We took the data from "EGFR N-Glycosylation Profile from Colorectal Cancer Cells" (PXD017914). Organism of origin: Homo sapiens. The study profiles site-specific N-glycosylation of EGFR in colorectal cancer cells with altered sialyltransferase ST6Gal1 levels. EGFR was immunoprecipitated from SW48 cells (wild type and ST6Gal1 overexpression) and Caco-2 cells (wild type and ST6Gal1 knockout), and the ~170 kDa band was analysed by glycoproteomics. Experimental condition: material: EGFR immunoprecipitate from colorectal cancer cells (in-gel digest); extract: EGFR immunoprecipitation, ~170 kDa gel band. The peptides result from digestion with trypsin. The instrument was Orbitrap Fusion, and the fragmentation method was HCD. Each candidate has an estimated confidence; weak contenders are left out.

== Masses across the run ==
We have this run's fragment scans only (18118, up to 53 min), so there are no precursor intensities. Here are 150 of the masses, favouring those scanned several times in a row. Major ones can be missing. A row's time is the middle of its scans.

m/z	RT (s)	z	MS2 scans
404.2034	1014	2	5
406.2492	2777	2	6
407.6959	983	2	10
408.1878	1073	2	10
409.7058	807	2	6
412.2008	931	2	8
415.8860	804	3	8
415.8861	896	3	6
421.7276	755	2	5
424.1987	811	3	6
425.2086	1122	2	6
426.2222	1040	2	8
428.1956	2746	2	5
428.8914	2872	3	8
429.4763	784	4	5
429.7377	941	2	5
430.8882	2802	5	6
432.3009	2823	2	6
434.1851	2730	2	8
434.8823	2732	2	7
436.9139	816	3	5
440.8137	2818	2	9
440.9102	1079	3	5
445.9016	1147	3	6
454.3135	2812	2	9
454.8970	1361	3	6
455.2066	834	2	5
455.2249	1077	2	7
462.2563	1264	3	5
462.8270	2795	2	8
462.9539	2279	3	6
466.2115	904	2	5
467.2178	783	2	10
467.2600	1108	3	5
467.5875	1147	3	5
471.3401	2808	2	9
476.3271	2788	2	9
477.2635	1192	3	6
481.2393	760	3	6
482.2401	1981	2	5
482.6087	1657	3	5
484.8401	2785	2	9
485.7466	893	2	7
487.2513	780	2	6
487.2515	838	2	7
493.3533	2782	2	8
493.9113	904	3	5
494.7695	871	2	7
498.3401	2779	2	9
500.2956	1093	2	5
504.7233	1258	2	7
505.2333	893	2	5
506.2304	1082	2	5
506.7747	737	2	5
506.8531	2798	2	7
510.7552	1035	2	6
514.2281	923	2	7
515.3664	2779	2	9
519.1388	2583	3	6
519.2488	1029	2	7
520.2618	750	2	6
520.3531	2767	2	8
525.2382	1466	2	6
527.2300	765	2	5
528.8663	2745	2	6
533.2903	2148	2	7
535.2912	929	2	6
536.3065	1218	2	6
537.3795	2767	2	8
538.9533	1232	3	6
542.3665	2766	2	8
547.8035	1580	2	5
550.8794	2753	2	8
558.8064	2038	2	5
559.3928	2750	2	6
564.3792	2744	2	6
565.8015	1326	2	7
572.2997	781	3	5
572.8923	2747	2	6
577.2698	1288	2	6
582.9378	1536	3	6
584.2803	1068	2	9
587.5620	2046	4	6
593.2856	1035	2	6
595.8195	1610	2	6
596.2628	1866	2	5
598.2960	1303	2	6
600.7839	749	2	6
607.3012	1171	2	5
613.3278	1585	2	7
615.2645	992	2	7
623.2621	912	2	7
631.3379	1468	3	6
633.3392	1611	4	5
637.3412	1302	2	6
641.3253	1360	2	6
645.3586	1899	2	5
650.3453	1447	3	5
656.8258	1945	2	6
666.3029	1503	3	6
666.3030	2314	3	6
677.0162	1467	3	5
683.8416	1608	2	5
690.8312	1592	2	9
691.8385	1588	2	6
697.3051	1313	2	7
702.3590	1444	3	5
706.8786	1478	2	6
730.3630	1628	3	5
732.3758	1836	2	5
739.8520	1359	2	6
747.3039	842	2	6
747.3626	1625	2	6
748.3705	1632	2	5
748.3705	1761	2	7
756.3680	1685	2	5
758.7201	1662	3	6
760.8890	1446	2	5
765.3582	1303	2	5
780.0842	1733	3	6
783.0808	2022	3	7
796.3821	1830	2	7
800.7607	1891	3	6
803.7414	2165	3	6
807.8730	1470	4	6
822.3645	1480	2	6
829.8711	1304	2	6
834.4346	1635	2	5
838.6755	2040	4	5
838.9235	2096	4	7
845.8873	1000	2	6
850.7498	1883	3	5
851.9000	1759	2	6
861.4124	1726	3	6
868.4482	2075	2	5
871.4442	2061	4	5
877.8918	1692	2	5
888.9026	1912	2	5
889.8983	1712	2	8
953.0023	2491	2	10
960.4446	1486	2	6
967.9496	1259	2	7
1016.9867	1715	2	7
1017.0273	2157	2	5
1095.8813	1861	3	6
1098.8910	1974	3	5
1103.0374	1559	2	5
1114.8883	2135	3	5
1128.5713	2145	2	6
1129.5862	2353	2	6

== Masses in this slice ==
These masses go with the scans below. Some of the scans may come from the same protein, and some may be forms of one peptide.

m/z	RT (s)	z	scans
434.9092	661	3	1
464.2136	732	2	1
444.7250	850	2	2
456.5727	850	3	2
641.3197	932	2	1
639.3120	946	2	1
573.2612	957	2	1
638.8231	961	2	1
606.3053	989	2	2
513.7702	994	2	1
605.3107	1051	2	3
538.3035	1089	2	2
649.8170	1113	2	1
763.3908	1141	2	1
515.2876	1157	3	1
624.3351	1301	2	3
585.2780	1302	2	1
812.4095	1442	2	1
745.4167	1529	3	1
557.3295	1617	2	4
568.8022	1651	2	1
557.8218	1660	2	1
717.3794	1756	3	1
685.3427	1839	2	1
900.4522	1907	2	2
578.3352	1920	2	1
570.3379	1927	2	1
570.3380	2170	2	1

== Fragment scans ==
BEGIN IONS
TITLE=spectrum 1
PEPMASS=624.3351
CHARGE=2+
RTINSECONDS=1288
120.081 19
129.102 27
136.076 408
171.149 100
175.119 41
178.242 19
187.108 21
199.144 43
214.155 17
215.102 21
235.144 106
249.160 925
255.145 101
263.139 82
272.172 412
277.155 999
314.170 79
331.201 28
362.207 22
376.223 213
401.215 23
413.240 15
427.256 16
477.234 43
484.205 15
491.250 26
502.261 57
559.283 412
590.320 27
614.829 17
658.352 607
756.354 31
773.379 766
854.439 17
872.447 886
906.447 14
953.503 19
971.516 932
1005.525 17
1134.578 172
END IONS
Best candidate: IYVVDVGSE(+14.02)PR (prob. 0.65) or something else (prob. 0.35)
Fragment assignments:
- y1, 175.119
- y2, 272.172
- y4, 502.261
- y5, 559.283
- y6, 658.352
- y7, 773.379
- y8, 872.447
- y9, 971.516
- y10, 1134.578
- b2, 277.155
- b3, 376.223
- b5, 590.320
- y2-NH3, 255.145
- y7-NH3, 756.354
- y8-H2O, 854.439
- y9-H2O, 953.503
- a2, 249.160
- internal-VV-CO, 171.149
- internal-VD-CO, 187.108
- internal-VV, 199.144
- internal-VD, 215.102
- internal-YV-CO, 235.144
- internal-YV, 263.139
- internal-VVD, 314.170
- internal-YVV, 362.207
- internal-VVDV, 413.240
- internal-YVVD, 477.234
- imm. Y, 136.076

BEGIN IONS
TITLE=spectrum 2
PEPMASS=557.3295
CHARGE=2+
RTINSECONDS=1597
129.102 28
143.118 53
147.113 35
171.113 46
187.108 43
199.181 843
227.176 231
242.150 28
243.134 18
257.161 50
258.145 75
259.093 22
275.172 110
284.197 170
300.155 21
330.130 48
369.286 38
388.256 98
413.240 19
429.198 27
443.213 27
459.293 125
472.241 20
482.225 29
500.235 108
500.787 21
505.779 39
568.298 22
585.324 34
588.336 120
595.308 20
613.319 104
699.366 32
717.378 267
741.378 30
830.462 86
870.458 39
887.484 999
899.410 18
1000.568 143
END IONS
Best candidate: LIGEELALQK (prob. 0.50) or LIGEELAQLK (prob. 0.25) or something else (prob. 0.25)
Fragment assignments under the best match:
- y1, 147.113
- y2, 275.172
- y3, 388.256
- y4, 459.293
- y7, 830.462
- y8, 887.484
- y9, 1000.568
- y9++, 500.787
- b2, 227.176
- b3, 284.197
- b4, 413.240
- y1-H2O, 129.102
- y2-H2O, 257.161
- y2-NH3, 258.145
- y8-NH3, 870.458
- a2, 199.181
- internal-IG-CO, 143.118
- internal-IG, 171.113
- internal-LQ, 242.150
- internal-EL, 243.134
- internal-EE, 259.093
- internal-IGE, 300.155
- internal-IGEE, 429.198
- internal-EELA, 443.213

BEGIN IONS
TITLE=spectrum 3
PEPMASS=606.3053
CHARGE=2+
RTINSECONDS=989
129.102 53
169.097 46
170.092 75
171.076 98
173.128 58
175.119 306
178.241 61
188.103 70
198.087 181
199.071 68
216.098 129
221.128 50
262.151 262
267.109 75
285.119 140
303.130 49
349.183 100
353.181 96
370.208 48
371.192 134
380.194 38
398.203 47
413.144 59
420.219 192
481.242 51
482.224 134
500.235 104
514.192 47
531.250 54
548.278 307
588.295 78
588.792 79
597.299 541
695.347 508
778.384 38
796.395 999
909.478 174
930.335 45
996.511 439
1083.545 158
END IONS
Best candidate: no reliable match

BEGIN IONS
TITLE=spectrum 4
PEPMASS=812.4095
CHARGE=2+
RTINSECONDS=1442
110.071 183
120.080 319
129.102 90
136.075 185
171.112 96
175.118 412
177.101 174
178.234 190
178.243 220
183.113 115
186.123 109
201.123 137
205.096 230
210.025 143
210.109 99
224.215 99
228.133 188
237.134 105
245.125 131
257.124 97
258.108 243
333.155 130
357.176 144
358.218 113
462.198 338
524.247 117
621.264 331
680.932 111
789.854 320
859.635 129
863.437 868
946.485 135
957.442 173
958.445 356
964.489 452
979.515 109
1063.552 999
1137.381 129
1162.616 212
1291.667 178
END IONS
Best candidate: GFQEVVTP(+15.99)NIFNSR (prob. 0.70) or something else (prob. 0.30)
Fragment assignments:
- y1, 175.118
- y7, 863.437
- y8, 964.489
- y9, 1063.552
- y10, 1162.616
- y11, 1291.667
- b2, 205.096
- b3, 333.155
- b4, 462.198
- y2-NH3, 245.125
- y8-H2O, 946.485
- a2, 177.101
- internal-VT-H2O, 183.113
- internal-VT, 201.123
- internal-NI, 228.133
- internal-QE, 258.108
- internal-QEV, 357.176
- imm. F, 120.080

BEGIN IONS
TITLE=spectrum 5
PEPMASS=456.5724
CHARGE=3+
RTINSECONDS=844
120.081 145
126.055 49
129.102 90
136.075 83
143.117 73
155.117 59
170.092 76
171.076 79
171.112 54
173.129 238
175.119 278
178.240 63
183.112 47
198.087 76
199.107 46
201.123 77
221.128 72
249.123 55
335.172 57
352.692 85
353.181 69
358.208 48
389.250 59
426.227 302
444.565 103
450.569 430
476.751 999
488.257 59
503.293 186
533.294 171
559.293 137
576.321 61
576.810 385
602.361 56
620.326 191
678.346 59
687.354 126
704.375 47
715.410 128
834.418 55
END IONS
Best candidate: QSSITFQSGSR(+14.02)R (prob. 0.85) or something else (prob. 0.15)
Fragment assignments:
- y1, 175.119
- y5, 576.321
- y6, 704.375
- y6++, 352.692
- y7++, 426.227
- y8++, 476.751
- y9++, 533.294
- y10++, 576.810
- y11++, 620.326
- y5-NH3, 559.293
- y6-NH3, 687.354
- y7-NH3, 834.418
- b2-H2O, 198.087
- precursor-H2O+++, 450.569
- internal-SI-CO, 173.129
- internal-SI-H2O, 183.112
- internal-SI, 201.123
- internal-TF-CO, 221.128
- internal-TF, 249.123
- imm. F, 120.081

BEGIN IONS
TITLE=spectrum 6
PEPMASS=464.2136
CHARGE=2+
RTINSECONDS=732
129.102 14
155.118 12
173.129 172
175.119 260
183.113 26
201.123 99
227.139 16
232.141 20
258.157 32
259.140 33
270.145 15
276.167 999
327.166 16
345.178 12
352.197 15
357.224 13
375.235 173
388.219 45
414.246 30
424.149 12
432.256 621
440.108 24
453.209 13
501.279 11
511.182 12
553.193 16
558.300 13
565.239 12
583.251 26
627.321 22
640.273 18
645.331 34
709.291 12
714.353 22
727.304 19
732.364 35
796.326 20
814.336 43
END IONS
Best candidate: ISSGC(+47.98)GVTR (prob. 0.90)
Fragment assignments:
- y1, 175.119
- y2, 276.167
- y3, 375.235
- y4, 432.256
- y5, 583.251
- y6, 640.273
- y7, 727.304
- y8, 814.336
- b2, 201.123
- b4, 345.178
- b6, 553.193
- y2-H2O, 258.157
- y2-NH3, 259.140
- y3-H2O, 357.224
- y4-H2O, 414.246
- y5-H2O, 565.239
- y7-H2O, 709.291
- y8-H2O, 796.326
- b2-H2O, 183.113
- b3-H2O, 270.145
- b4-H2O, 327.166
- a2, 173.129

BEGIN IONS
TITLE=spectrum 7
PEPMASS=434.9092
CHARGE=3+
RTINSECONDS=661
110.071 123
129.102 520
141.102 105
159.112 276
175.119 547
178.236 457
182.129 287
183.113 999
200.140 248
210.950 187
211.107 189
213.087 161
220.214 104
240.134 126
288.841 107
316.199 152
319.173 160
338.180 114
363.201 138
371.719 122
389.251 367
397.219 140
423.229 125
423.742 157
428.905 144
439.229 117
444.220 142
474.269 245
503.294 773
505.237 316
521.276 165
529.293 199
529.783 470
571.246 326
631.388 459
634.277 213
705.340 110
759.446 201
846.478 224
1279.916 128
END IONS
Best candidate: QVQTSQKNTLR (prob. 0.99)
Fragment assignments:
- y1, 175.119
- y3, 389.251
- y4, 503.294
- y5, 631.388
- y5++, 316.199
- y6, 759.446
- y7, 846.478
- y7++, 423.742
- y8++, 474.269
- y6-NH3++, 371.719
- y9-H2O++, 529.293
- y9-NH3++, 529.783
- b2-NH3, 211.107
- b3-H2O, 338.180
- b4-H2O, 439.229
- a2, 200.140
- precursor-H2O+++, 428.905

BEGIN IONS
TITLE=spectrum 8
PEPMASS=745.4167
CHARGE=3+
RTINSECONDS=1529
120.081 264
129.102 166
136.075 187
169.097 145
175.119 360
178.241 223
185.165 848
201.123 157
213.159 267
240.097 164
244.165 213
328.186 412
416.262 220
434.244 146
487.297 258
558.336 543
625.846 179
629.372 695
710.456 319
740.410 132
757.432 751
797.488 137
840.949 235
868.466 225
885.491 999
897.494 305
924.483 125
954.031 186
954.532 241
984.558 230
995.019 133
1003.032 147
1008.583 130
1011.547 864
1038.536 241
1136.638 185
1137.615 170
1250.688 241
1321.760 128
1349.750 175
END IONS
Best candidate: LVDLLRSPNQNVQQAAAGALR (prob. 0.99)
Fragment assignments:
- y1, 175.119
- y4, 416.262
- y5, 487.297
- y6, 558.336
- y7, 629.372
- y8, 757.432
- y9, 885.491
- y10, 984.558
- y16++, 840.949
- y17++, 897.494
- y18++, 954.031
- y19++, 1011.547
- b2, 213.159
- b3, 328.186
- b6, 710.456
- b7, 797.488
- b9, 1008.583
- b10, 1136.638
- b11, 1250.688
- b11++, 625.846
- b12, 1349.750
- y8-NH3, 740.410
- y9-NH3, 868.466
- y19-NH3++, 1003.032
- a2, 185.165
- a12, 1321.760
- y18++ 13C, 954.532

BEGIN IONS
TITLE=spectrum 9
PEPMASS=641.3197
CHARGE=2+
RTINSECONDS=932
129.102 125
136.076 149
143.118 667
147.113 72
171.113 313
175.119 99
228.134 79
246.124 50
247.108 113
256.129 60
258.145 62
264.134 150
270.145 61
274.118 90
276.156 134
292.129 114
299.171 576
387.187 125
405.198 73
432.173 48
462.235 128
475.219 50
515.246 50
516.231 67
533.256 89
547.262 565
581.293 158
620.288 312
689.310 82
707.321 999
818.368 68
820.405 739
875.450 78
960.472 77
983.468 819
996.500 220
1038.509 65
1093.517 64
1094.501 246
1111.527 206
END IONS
Best candidate: no reliable match

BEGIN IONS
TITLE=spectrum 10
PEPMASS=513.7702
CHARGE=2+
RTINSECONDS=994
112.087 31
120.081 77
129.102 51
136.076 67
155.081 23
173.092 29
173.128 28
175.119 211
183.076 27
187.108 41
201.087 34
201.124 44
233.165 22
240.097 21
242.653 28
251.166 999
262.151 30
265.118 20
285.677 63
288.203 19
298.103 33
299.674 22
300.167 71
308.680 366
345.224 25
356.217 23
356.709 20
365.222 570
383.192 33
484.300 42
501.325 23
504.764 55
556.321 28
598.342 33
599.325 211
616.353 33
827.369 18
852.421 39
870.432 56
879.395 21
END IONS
Best candidate: (+26.02)-QQQQEALR (prob. 0.85) or something else (prob. 0.15)
Fragment assignments:
- y1, 175.119
- y2, 288.203
- y5++, 308.680
- b1, 155.081
- b7, 852.421
- y5-H2O++, 299.674
- precursor-H2O++, 504.764
- imm. R-NH3, 112.087

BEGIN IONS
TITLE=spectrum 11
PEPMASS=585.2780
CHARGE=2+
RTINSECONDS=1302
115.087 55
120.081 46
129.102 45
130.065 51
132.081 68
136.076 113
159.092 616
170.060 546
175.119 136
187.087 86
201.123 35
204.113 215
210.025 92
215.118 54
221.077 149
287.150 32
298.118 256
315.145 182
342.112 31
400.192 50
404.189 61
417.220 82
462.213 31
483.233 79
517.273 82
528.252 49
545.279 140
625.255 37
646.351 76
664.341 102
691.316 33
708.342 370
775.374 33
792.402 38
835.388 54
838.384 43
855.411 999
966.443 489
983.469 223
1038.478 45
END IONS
Best candidate: WQFYQNQR (prob. 0.99)
Fragment assignments:
- y1, 175.119
- y3, 417.220
- y4, 545.279
- y5, 708.342
- y6, 855.411
- y7, 983.469
- b2, 315.145
- b3, 462.213
- y3-NH3, 400.192
- y4-NH3, 528.252
- y5-NH3, 691.316
- y6-NH3, 838.384
- y7-NH3, 966.443
- b2-NH3, 298.118
- a2, 287.150
- imm. F, 120.081
- imm. Y, 136.076
- imm. W, 159.092

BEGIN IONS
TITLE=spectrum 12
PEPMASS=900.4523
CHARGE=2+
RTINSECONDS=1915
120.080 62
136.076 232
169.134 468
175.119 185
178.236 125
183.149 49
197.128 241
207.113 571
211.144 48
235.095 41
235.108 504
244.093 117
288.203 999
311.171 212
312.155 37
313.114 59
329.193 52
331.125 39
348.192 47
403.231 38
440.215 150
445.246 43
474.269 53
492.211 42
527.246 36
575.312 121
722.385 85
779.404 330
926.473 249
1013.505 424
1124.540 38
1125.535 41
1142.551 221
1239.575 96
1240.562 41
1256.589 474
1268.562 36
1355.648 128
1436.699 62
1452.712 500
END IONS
Best candidate: AYLPVNESFGFTADLR (prob. 0.99)
Fragment assignments:
- y1, 175.119
- y2, 288.203
- y3, 403.231
- y4, 474.269
- y5, 575.312
- y6, 722.385
- y7, 779.404
- y8, 926.473
- y9, 1013.505
- y10, 1142.551
- y11, 1256.589
- y12, 1355.648
- y13, 1452.712
- b2, 235.108
- b3, 348.192
- b4, 445.246
- y10-H2O, 1124.540
- y11-NH3, 1239.575
- a2, 207.113
- internal-PV-CO, 169.134
- internal-LP-CO, 183.149
- internal-PV, 197.128
- internal-LP, 211.144
- internal-NE, 244.093
- internal-PVN, 311.171
- internal-NES-H2O, 313.114
- internal-NES, 331.125
- internal-PVNE, 440.215
- internal-PVNES, 527.246
- imm. F, 120.080
- imm. Y, 136.076
- y10-H2O 13C, 1125.535

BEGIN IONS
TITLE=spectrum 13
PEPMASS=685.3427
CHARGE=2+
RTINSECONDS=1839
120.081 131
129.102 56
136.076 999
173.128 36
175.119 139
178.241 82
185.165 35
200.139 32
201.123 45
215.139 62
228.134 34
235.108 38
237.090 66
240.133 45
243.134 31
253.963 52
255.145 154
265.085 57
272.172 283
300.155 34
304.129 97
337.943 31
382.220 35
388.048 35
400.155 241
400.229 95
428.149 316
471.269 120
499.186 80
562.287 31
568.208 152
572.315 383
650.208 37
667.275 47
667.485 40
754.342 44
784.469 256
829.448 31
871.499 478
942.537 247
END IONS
Best candidate: C(+47.98)LYASVLTAQPR (prob. 0.85) or something else (prob. 0.15)
Fragment assignments:
- y1, 175.119
- y2, 272.172
- y3, 400.229
- y4, 471.269
- y5, 572.315
- y7, 784.469
- y8, 871.499
- y9, 942.537
- b2, 265.085
- b3, 428.149
- b4, 499.186
- y2-NH3, 255.145
- y3-H2O, 382.220
- b5-H2O, 568.208
- b6-H2O, 667.275
- a2, 237.090
- a3, 400.155
- internal-LT, 215.139
- internal-YA, 235.108
- imm. Y, 136.076

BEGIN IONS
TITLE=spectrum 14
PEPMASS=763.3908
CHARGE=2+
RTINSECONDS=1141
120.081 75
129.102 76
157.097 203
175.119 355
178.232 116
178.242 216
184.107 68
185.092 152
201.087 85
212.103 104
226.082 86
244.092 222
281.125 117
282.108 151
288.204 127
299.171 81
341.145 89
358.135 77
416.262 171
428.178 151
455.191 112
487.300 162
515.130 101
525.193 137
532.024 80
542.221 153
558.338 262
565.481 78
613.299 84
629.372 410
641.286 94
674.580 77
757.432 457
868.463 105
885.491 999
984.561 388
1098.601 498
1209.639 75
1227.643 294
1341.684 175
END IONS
Relative to scan 8, this peptide measures about 708.46 Da lighter. Shared peaks include scan 8's y1, y4, y5, y6, y7, y8, y9 and y10. Shifted by that mass: that scan's b10 to 428.178 (b4 here), b11 to 542.221 (b5 here), b12 to 641.286 (b6 here).
Best candidate: SPNQ(+0.98)NVQQAAAGALR (prob. 0.98)
Fragment assignments:
- y1, 175.119
- y2, 288.204
- y4, 416.262
- y5, 487.300
- y6, 558.338
- y7, 629.372
- y8, 757.432
- y9, 885.491
- y10, 984.561
- y11, 1098.601
- y12, 1227.643
- y13, 1341.684
- b2, 185.092
- b4, 428.178
- b5, 542.221
- b6, 641.286
- y9-NH3, 868.463
- b3-H2O, 281.125
- b3-NH3, 282.108
- b5-NH3, 525.193
- a2, 157.097
- a6, 613.299
- internal-PN-CO, 184.107
- internal-PN, 212.103
- internal-NQ(+0.98), 244.092
- internal-PNQ(+0.98), 341.145
- internal-NQ(+0.98)N, 358.135
- internal-PNQ(+0.98)N, 455.191

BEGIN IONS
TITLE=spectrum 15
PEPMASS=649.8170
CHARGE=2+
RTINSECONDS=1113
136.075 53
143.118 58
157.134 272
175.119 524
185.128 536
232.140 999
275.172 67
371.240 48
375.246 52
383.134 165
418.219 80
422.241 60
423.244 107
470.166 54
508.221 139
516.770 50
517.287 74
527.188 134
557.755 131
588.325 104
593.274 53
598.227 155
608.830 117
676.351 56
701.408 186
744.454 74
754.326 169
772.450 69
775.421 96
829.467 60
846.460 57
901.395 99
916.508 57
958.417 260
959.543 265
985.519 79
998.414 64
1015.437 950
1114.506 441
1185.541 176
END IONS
Best candidate: IAVGGFRAGSC(+47.98)GR (prob. 0.90)
Fragment assignments:
- y1, 175.119
- y2, 232.140
- y3, 383.134
- y4, 470.166
- y5, 527.188
- y6, 598.227
- y7, 754.326
- y8, 901.395
- y9, 958.417
- y10, 1015.437
- y10++, 508.221
- y11, 1114.506
- y11++, 557.755
- y12, 1185.541
- y12++, 593.274
- b2, 185.128
- b7, 701.408
- b8, 772.450
- b9, 829.467
- b10, 916.508
- y10-NH3, 998.414
- a2, 157.134
- a8, 744.454
- internal-GGFR, 418.219

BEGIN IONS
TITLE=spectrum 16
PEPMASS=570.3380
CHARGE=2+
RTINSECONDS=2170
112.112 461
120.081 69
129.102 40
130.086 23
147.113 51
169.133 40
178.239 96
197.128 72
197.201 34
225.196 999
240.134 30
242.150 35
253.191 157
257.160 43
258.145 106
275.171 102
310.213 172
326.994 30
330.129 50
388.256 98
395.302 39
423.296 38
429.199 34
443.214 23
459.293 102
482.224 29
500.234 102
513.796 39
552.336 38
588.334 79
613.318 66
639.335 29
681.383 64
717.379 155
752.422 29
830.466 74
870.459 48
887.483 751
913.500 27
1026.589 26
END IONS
Best candidate: no reliable match

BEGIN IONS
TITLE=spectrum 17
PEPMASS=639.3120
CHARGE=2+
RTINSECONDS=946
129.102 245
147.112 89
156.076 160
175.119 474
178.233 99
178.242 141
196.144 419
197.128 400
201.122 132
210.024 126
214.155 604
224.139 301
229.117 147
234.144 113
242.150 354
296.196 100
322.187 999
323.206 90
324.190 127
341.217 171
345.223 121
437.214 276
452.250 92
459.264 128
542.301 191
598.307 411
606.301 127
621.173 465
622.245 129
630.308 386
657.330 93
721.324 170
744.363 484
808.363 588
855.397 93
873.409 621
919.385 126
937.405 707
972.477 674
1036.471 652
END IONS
Best candidate: QLVESDM(+15.99)NGLR (prob. 0.99)
Fragment assignments:
- y1, 175.119
- y3, 345.223
- y4, 459.264
- y5, 606.301
- y6, 721.324
- y7, 808.363
- y8, 937.405
- y9, 1036.471
- b2, 242.150
- b3, 341.217
- y5-CH4SO, 542.301
- y6-CH4SO, 657.330
- y7-CH4SO, 744.363
- y8-CH4SO, 873.409
- y8-H2O, 919.385
- y9-CH4SO, 972.477
- b2-H2O, 224.139
- b3-H2O, 323.206
- b3-NH3, 324.190
- b4-H2O, 452.250
- a2, 214.155
- precursor-H2O++, 630.308
- internal-VE-CO, 201.122
- internal-VE, 229.117

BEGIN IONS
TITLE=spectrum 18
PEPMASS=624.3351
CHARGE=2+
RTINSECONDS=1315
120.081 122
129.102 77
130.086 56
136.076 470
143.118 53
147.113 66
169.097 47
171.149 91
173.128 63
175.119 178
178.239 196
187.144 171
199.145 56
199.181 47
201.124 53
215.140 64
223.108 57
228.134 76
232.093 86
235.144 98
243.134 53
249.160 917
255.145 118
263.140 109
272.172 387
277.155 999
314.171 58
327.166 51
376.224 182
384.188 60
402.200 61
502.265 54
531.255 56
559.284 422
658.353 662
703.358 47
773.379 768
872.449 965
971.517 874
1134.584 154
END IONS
Best candidate: IYVVDVGSE(+14.02)PR (prob. 0.85) or something else (prob. 0.15)
Fragment assignments:
- y1, 175.119
- y2, 272.172
- y4, 502.265
- y5, 559.284
- y6, 658.353
- y7, 773.379
- y8, 872.449
- y9, 971.517
- y10, 1134.584
- b2, 277.155
- b3, 376.224
- y2-NH3, 255.145
- a2, 249.160
- internal-VV-CO, 171.149
- internal-VV, 199.145
- internal-YV-CO, 235.144
- internal-YV, 263.140
- internal-VVD, 314.171
- imm. Y, 136.076

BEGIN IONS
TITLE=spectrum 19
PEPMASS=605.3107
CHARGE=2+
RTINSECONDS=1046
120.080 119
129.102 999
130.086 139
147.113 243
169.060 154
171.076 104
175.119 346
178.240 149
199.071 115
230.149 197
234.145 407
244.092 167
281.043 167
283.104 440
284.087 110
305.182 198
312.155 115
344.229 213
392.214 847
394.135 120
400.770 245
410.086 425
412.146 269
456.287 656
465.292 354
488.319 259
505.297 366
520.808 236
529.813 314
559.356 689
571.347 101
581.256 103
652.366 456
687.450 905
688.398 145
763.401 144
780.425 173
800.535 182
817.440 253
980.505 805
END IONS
Best candidate: C(+47.98)EEIKATVIR (prob. 0.90)
Fragment assignments:
- y1, 175.119
- y4, 488.319
- y5, 559.356
- y6, 687.450
- y6++, 344.229
- y7, 800.535
- y7++, 400.770
- y8++, 465.292
- y9++, 529.813
- b2, 281.043
- b3, 410.086
- y8-H2O++, 456.287
- y9-H2O++, 520.808

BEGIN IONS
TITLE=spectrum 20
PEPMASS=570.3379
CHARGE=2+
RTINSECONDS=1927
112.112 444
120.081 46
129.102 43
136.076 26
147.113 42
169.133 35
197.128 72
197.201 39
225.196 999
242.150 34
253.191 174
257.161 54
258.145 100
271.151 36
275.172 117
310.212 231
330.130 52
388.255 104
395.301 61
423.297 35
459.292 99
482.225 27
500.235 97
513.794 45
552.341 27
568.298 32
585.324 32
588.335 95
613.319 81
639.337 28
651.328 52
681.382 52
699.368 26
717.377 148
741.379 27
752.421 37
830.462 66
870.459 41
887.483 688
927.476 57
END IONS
Best candidate: (+26.02)-LIGEELALQK (prob. 0.35) or (+26.02)-LIGEELAQLK (prob. 0.35) or something else (prob. 0.30)
Fragment assignments under the best match:
- y1, 147.113
- y2, 275.172
- y3, 388.255
- y4, 459.292
- y7, 830.462
- y8, 887.483
- b2, 253.191
- b3, 310.212
- b5, 568.298
- b6, 681.382
- b7, 752.421
- y1-H2O, 129.102
- y2-H2O, 257.161
- y2-NH3, 258.145
- y8-NH3, 870.459
- a1, 112.112
- a2, 225.196
- internal-LQ, 242.150

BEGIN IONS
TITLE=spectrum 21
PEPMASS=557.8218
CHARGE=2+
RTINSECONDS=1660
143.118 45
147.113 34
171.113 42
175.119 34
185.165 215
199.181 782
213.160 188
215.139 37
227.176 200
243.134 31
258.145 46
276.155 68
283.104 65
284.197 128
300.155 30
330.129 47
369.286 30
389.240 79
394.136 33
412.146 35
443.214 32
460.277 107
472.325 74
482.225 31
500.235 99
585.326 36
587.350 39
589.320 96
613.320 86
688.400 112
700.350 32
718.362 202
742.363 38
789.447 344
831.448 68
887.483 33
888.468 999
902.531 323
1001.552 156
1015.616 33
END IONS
Best candidate: LIGEELAQ(+0.98)LK (prob. 0.80) or LIGEELALQ(+0.98)K (prob. 0.15)
Fragment assignments under the best match:
- y1, 147.113
- y3, 389.240
- y4, 460.277
- y7, 831.448
- y8, 888.468
- y9, 1001.552
- b2, 227.176
- b3, 284.197
- a2, 199.181
- internal-IG-CO, 143.118
- internal-IG, 171.113
- internal-EL-CO, 215.139
- internal-EL, 243.134
- internal-IGE, 300.155
- internal-EELA, 443.214

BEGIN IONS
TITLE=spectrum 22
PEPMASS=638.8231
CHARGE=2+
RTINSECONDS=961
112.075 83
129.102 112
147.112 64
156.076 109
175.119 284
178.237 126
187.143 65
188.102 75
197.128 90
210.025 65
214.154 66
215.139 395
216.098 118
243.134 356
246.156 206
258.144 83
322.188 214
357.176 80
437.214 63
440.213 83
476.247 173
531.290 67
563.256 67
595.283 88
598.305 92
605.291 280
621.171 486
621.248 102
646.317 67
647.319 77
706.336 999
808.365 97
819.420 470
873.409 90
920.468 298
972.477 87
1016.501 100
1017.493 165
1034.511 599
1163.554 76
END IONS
Best candidate: LENTLTETEAR (prob. 0.99)
Fragment assignments:
- y1, 175.119
- y2, 246.156
- y4, 476.247
- y5, 605.291
- y6, 706.336
- y7, 819.420
- y8, 920.468
- y9, 1034.511
- y10, 1163.554
- b2, 243.134
- b3, 357.176
- y9-H2O, 1016.501
- y9-NH3, 1017.493
- b4-H2O, 440.213
- a2, 215.139
- internal-NT-CO, 188.102
- internal-NT, 216.098

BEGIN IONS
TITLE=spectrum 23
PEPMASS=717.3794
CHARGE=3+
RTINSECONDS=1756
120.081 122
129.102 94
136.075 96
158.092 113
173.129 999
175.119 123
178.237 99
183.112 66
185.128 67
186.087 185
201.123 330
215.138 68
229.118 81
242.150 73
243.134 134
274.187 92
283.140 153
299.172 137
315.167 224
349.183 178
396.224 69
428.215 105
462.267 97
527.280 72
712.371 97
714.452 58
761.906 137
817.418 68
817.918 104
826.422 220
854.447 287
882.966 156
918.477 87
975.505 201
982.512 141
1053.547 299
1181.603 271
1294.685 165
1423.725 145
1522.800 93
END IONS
Best candidate: TVNALEVELQAQHNLRDSL (prob. 0.99)
Fragment assignments:
- y7, 854.447
- y8, 982.512
- y9, 1053.547
- y9++, 527.280
- y10, 1181.603
- y11, 1294.685
- y12, 1423.725
- y12++, 712.371
- y13, 1522.800
- y13++, 761.906
- y14++, 826.422
- y15++, 882.966
- y16++, 918.477
- y17++, 975.505
- b2, 201.123
- b3, 315.167
- y14-H2O++, 817.418
- y14-NH3++, 817.918
- b2-H2O, 183.112
- a2, 173.129
- internal-NA-CO, 158.092
- internal-AL, 185.128
- internal-NA, 186.087
- internal-LE-CO, 215.138
- internal-EV, 229.118
- internal-LQ, 242.150
- internal-LE, 243.134
- internal-NAL, 299.172
- internal-NALE, 428.215

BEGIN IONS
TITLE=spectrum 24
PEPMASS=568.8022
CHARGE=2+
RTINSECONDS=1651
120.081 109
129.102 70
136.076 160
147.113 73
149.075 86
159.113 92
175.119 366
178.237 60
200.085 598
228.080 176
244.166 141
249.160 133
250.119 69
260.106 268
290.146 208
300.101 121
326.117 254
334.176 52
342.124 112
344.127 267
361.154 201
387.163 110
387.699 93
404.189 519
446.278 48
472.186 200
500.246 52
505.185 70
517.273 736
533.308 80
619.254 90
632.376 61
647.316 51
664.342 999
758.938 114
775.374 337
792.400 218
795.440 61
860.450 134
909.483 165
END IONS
Best candidate: IYGISFPDPK (prob. 0.90)
Fragment assignments:
- y1, 147.113
- y2, 244.166
- y8, 860.450
- b3, 334.176
- y1-H2O, 129.102
- a2, 249.160
- imm. F, 120.081
- imm. Y, 136.076

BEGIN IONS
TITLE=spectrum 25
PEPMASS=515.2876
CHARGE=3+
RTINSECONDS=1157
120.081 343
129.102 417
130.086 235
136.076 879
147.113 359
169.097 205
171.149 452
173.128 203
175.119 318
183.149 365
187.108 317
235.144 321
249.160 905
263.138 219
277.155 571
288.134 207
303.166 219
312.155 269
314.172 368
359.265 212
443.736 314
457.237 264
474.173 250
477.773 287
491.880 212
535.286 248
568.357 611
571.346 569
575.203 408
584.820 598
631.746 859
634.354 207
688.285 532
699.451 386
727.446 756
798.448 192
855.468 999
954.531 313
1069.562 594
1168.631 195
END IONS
Against scan 18, the neutral mass is about 296.19 Da heavier. The peaks in common include that scan's b2. Shifted by that mass: that scan's y2 to 568.357 (y5 here), y4 to 798.448 (y7 here), y5 to 855.468 (y8 here), y6 to 954.531 (y9 here), y7 to 1069.562 (y10 here).
Best candidate: IYVVDVGSE(+14.02)PRAPK (prob. 0.85) or something else (prob. 0.15)
Fragment assignments:
- y1, 147.113
- y5, 568.357
- y7, 798.448
- y8, 855.468
- y9, 954.531
- y9++, 477.773
- y10, 1069.562
- y10++, 535.286
- y11, 1168.631
- y11++, 584.820
- y12++, 634.354
- b2, 277.155
- y1-H2O, 129.102
- y1-NH3, 130.086
- a2, 249.160
- internal-AP, 169.097
- internal-YV-CO, 235.144
- internal-YV, 263.138
- internal-VVD, 314.172
- imm. Y, 136.076

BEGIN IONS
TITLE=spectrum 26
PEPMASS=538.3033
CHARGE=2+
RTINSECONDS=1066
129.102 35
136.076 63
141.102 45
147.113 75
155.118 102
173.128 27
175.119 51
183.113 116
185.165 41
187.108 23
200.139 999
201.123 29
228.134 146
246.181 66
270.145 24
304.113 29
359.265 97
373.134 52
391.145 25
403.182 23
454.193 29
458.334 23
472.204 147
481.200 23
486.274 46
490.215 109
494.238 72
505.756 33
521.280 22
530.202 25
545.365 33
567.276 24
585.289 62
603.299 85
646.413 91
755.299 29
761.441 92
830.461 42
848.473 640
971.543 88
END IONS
Best candidate: NISDTSVIVK (prob. 0.99)
Fragment assignments:
- y1, 147.113
- y2, 246.181
- y3, 359.265
- y4, 458.334
- y5, 545.365
- y6, 646.413
- y7, 761.441
- y8, 848.473
- b2, 228.134
- y1-H2O, 129.102
- y8-H2O, 830.461
- a2, 200.139
- internal-IS-CO, 173.128
- internal-IS-H2O, 183.113
- internal-SV, 187.108
- internal-IS, 201.123
- internal-SDT, 304.113
- internal-SDTS, 391.145
- internal-DTSV, 403.182

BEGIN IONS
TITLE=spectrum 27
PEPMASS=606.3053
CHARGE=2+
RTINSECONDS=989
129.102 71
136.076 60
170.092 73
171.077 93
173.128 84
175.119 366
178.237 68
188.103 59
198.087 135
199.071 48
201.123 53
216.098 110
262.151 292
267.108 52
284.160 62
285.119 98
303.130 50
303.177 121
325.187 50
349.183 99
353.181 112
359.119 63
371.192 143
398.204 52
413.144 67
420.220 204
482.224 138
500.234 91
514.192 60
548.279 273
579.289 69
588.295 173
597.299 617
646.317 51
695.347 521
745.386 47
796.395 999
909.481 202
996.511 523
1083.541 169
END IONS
Best candidate: unidentified

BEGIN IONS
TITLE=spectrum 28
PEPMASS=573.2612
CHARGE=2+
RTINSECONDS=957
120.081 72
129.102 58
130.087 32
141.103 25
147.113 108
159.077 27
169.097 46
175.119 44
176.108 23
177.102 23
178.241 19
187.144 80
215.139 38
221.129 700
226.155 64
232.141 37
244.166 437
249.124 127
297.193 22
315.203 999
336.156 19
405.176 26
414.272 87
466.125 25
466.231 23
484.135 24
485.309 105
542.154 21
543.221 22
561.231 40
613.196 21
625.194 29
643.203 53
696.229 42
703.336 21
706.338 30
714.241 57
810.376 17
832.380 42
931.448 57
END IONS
Best candidate: TFSSC(+47.98)SAVAPK (prob. 0.90)
Fragment assignments:
- y1, 147.113
- y2, 244.166
- y3, 315.203
- y4, 414.272
- y5, 485.309
- b2, 249.124
- b3, 336.156
- y1-H2O, 129.102
- y1-NH3, 130.087
- y2-H2O, 226.155
- y3-H2O, 297.193
- b4-H2O, 405.176
- b6-H2O, 643.203
- b7-H2O, 714.241
- a2, 221.129
- internal-AP-CO, 141.103
- internal-SA, 159.077
- internal-AP, 169.097
- imm. F, 120.081

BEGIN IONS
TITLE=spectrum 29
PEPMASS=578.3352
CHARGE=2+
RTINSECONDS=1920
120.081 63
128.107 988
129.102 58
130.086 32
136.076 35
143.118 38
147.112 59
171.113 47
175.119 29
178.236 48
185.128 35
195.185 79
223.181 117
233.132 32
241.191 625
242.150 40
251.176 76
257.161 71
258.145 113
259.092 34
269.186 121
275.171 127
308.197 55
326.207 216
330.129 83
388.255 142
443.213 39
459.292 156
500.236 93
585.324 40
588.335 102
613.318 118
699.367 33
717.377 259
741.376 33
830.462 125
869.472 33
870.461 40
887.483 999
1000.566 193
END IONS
Best candidate: (+42.01)-LIGEELALQK (prob. 0.45) or (+42.01)-LIGEELAQLK (prob. 0.25) or something else (prob. 0.30)
Fragment assignments under the best match:
- y1, 147.112
- y2, 275.171
- y3, 388.255
- y4, 459.292
- y7, 830.462
- y8, 887.483
- y9, 1000.566
- b2, 269.186
- b3, 326.207
- y1-H2O, 129.102
- y1-NH3, 130.086
- y2-H2O, 257.161
- y2-NH3, 258.145
- y8-H2O, 869.472
- y8-NH3, 870.461
- b2-H2O, 251.176
- b3-H2O, 308.197
- a1, 128.107
- a2, 241.191
- internal-IG-CO, 143.118
- internal-IG, 171.113
- internal-LA, 185.128
- internal-LQ, 242.150
- internal-EE, 259.092
- internal-EELA, 443.213

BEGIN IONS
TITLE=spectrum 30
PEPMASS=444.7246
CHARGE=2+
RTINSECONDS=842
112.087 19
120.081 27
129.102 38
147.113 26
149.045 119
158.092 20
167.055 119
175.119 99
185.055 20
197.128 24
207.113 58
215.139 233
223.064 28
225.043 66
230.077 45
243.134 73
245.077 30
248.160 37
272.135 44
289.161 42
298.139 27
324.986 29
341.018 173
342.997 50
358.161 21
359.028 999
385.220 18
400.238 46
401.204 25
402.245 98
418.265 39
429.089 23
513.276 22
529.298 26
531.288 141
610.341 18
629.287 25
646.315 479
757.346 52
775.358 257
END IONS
Best candidate: LEDELNR (prob. 0.99)
Fragment assignments:
- y1, 175.119
- y2, 289.161
- y3, 402.245
- y4, 531.288
- y5, 646.315
- y6, 775.358
- b2, 243.134
- b3, 358.161
- y1-NH3, 158.092
- y2-NH3, 272.135
- y3-NH3, 385.220
- y4-H2O, 513.276
- y5-NH3, 629.287
- y6-H2O, 757.346
- a2, 215.139
- internal-ED, 245.077
- imm. R-NH3, 112.087

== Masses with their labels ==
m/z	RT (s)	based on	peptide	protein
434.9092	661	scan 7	QVQTSQKNTLR	DSP
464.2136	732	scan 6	ISSGC(+47.98)GVTR	KRT85 (or a close relative), a contaminant
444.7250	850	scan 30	LEDELNR	DSP (or a close relative)
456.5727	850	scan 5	QSSITFQSGSR(+14.02)R	KRT75 (or a close relative), a contaminant
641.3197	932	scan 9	unassigned	-
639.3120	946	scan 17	QLVESDM(+15.99)NGLR	-
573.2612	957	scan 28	TFSSC(+47.98)SAVAPK	-
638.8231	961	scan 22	LENTLTETEAR	-
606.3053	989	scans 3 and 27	unassigned	-
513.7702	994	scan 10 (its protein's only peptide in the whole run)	(+26.02)-QQQQEALR	GIGYF2 (rests on one peptide)
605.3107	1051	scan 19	C(+47.98)EEIKATVIR	-
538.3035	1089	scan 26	NISDTSVIVK	-
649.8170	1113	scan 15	IAVGGFRAGSC(+47.98)GR	KRT85 (or a close relative), a contaminant
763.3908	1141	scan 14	SPNQ(+0.98)NVQQAAAGALR	PKP1
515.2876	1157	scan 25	IYVVDVGSE(+14.02)PRAPK	SELENBP1
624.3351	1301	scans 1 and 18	IYVVDVGSE(+14.02)PR	SELENBP1
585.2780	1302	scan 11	WQFYQNQR	KRT85 (or a close relative), a contaminant
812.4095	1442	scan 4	GFQEVVTP(+15.99)NIFNSR (uncertain)	TARS1, if the peptide is right
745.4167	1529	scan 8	LVDLLRSPNQNVQQAAAGALR	PKP1
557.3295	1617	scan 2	LIGEELALQK (only a guess)	-
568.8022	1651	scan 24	IYGISFPDPK	TARS1
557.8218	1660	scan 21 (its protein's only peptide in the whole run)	LIGEELAQ(+0.98)LK (uncertain)	ATXN3, if the peptide is right (rests on one peptide)
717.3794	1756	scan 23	TVNALEVELQAQHNLRDSL	-
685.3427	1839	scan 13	C(+47.98)LYASVLTAQPR	EEF2
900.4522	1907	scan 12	AYLPVNESFGFTADLR	EEF2
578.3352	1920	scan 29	(+42.01)-LIGEELALQK (only a guess)	-
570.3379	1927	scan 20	(+26.02)-LIGEELALQK (only a guess)	-
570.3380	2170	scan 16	unassigned	-

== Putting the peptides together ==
- Scans 6, 11 and 15: 3 peptides of Keratin, type II cuticular Hb5 (KRT85, P78386), a common contaminant. These scans cover residues 8-16, 66-78 and 155-162 of its 507 residues.
- Scans 7 and 30: 2 peptides of Desmoplakin (DSP, P15924). These scans cover residues 1832-1838 and 2452-2462 of its 2871 residues. 1 of the peptides could also come from a close relative.
- Scans 8 and 14: 2 peptides of Plakophilin-1 (PKP1, Q13835). These scans cover residues 292-312 of its 747 residues.
- Scans 12 and 13: 2 peptides of Elongation factor 2 (EEF2, P13639). These scans cover residues 728-739 and 786-801 of its 858 residues.
- Scans 18 and 25: 2 peptides of Methanethiol oxidase (SELENBP1, Q13228). These scans cover residues 104-117 of its 472 residues. Scan 1 may belong here too.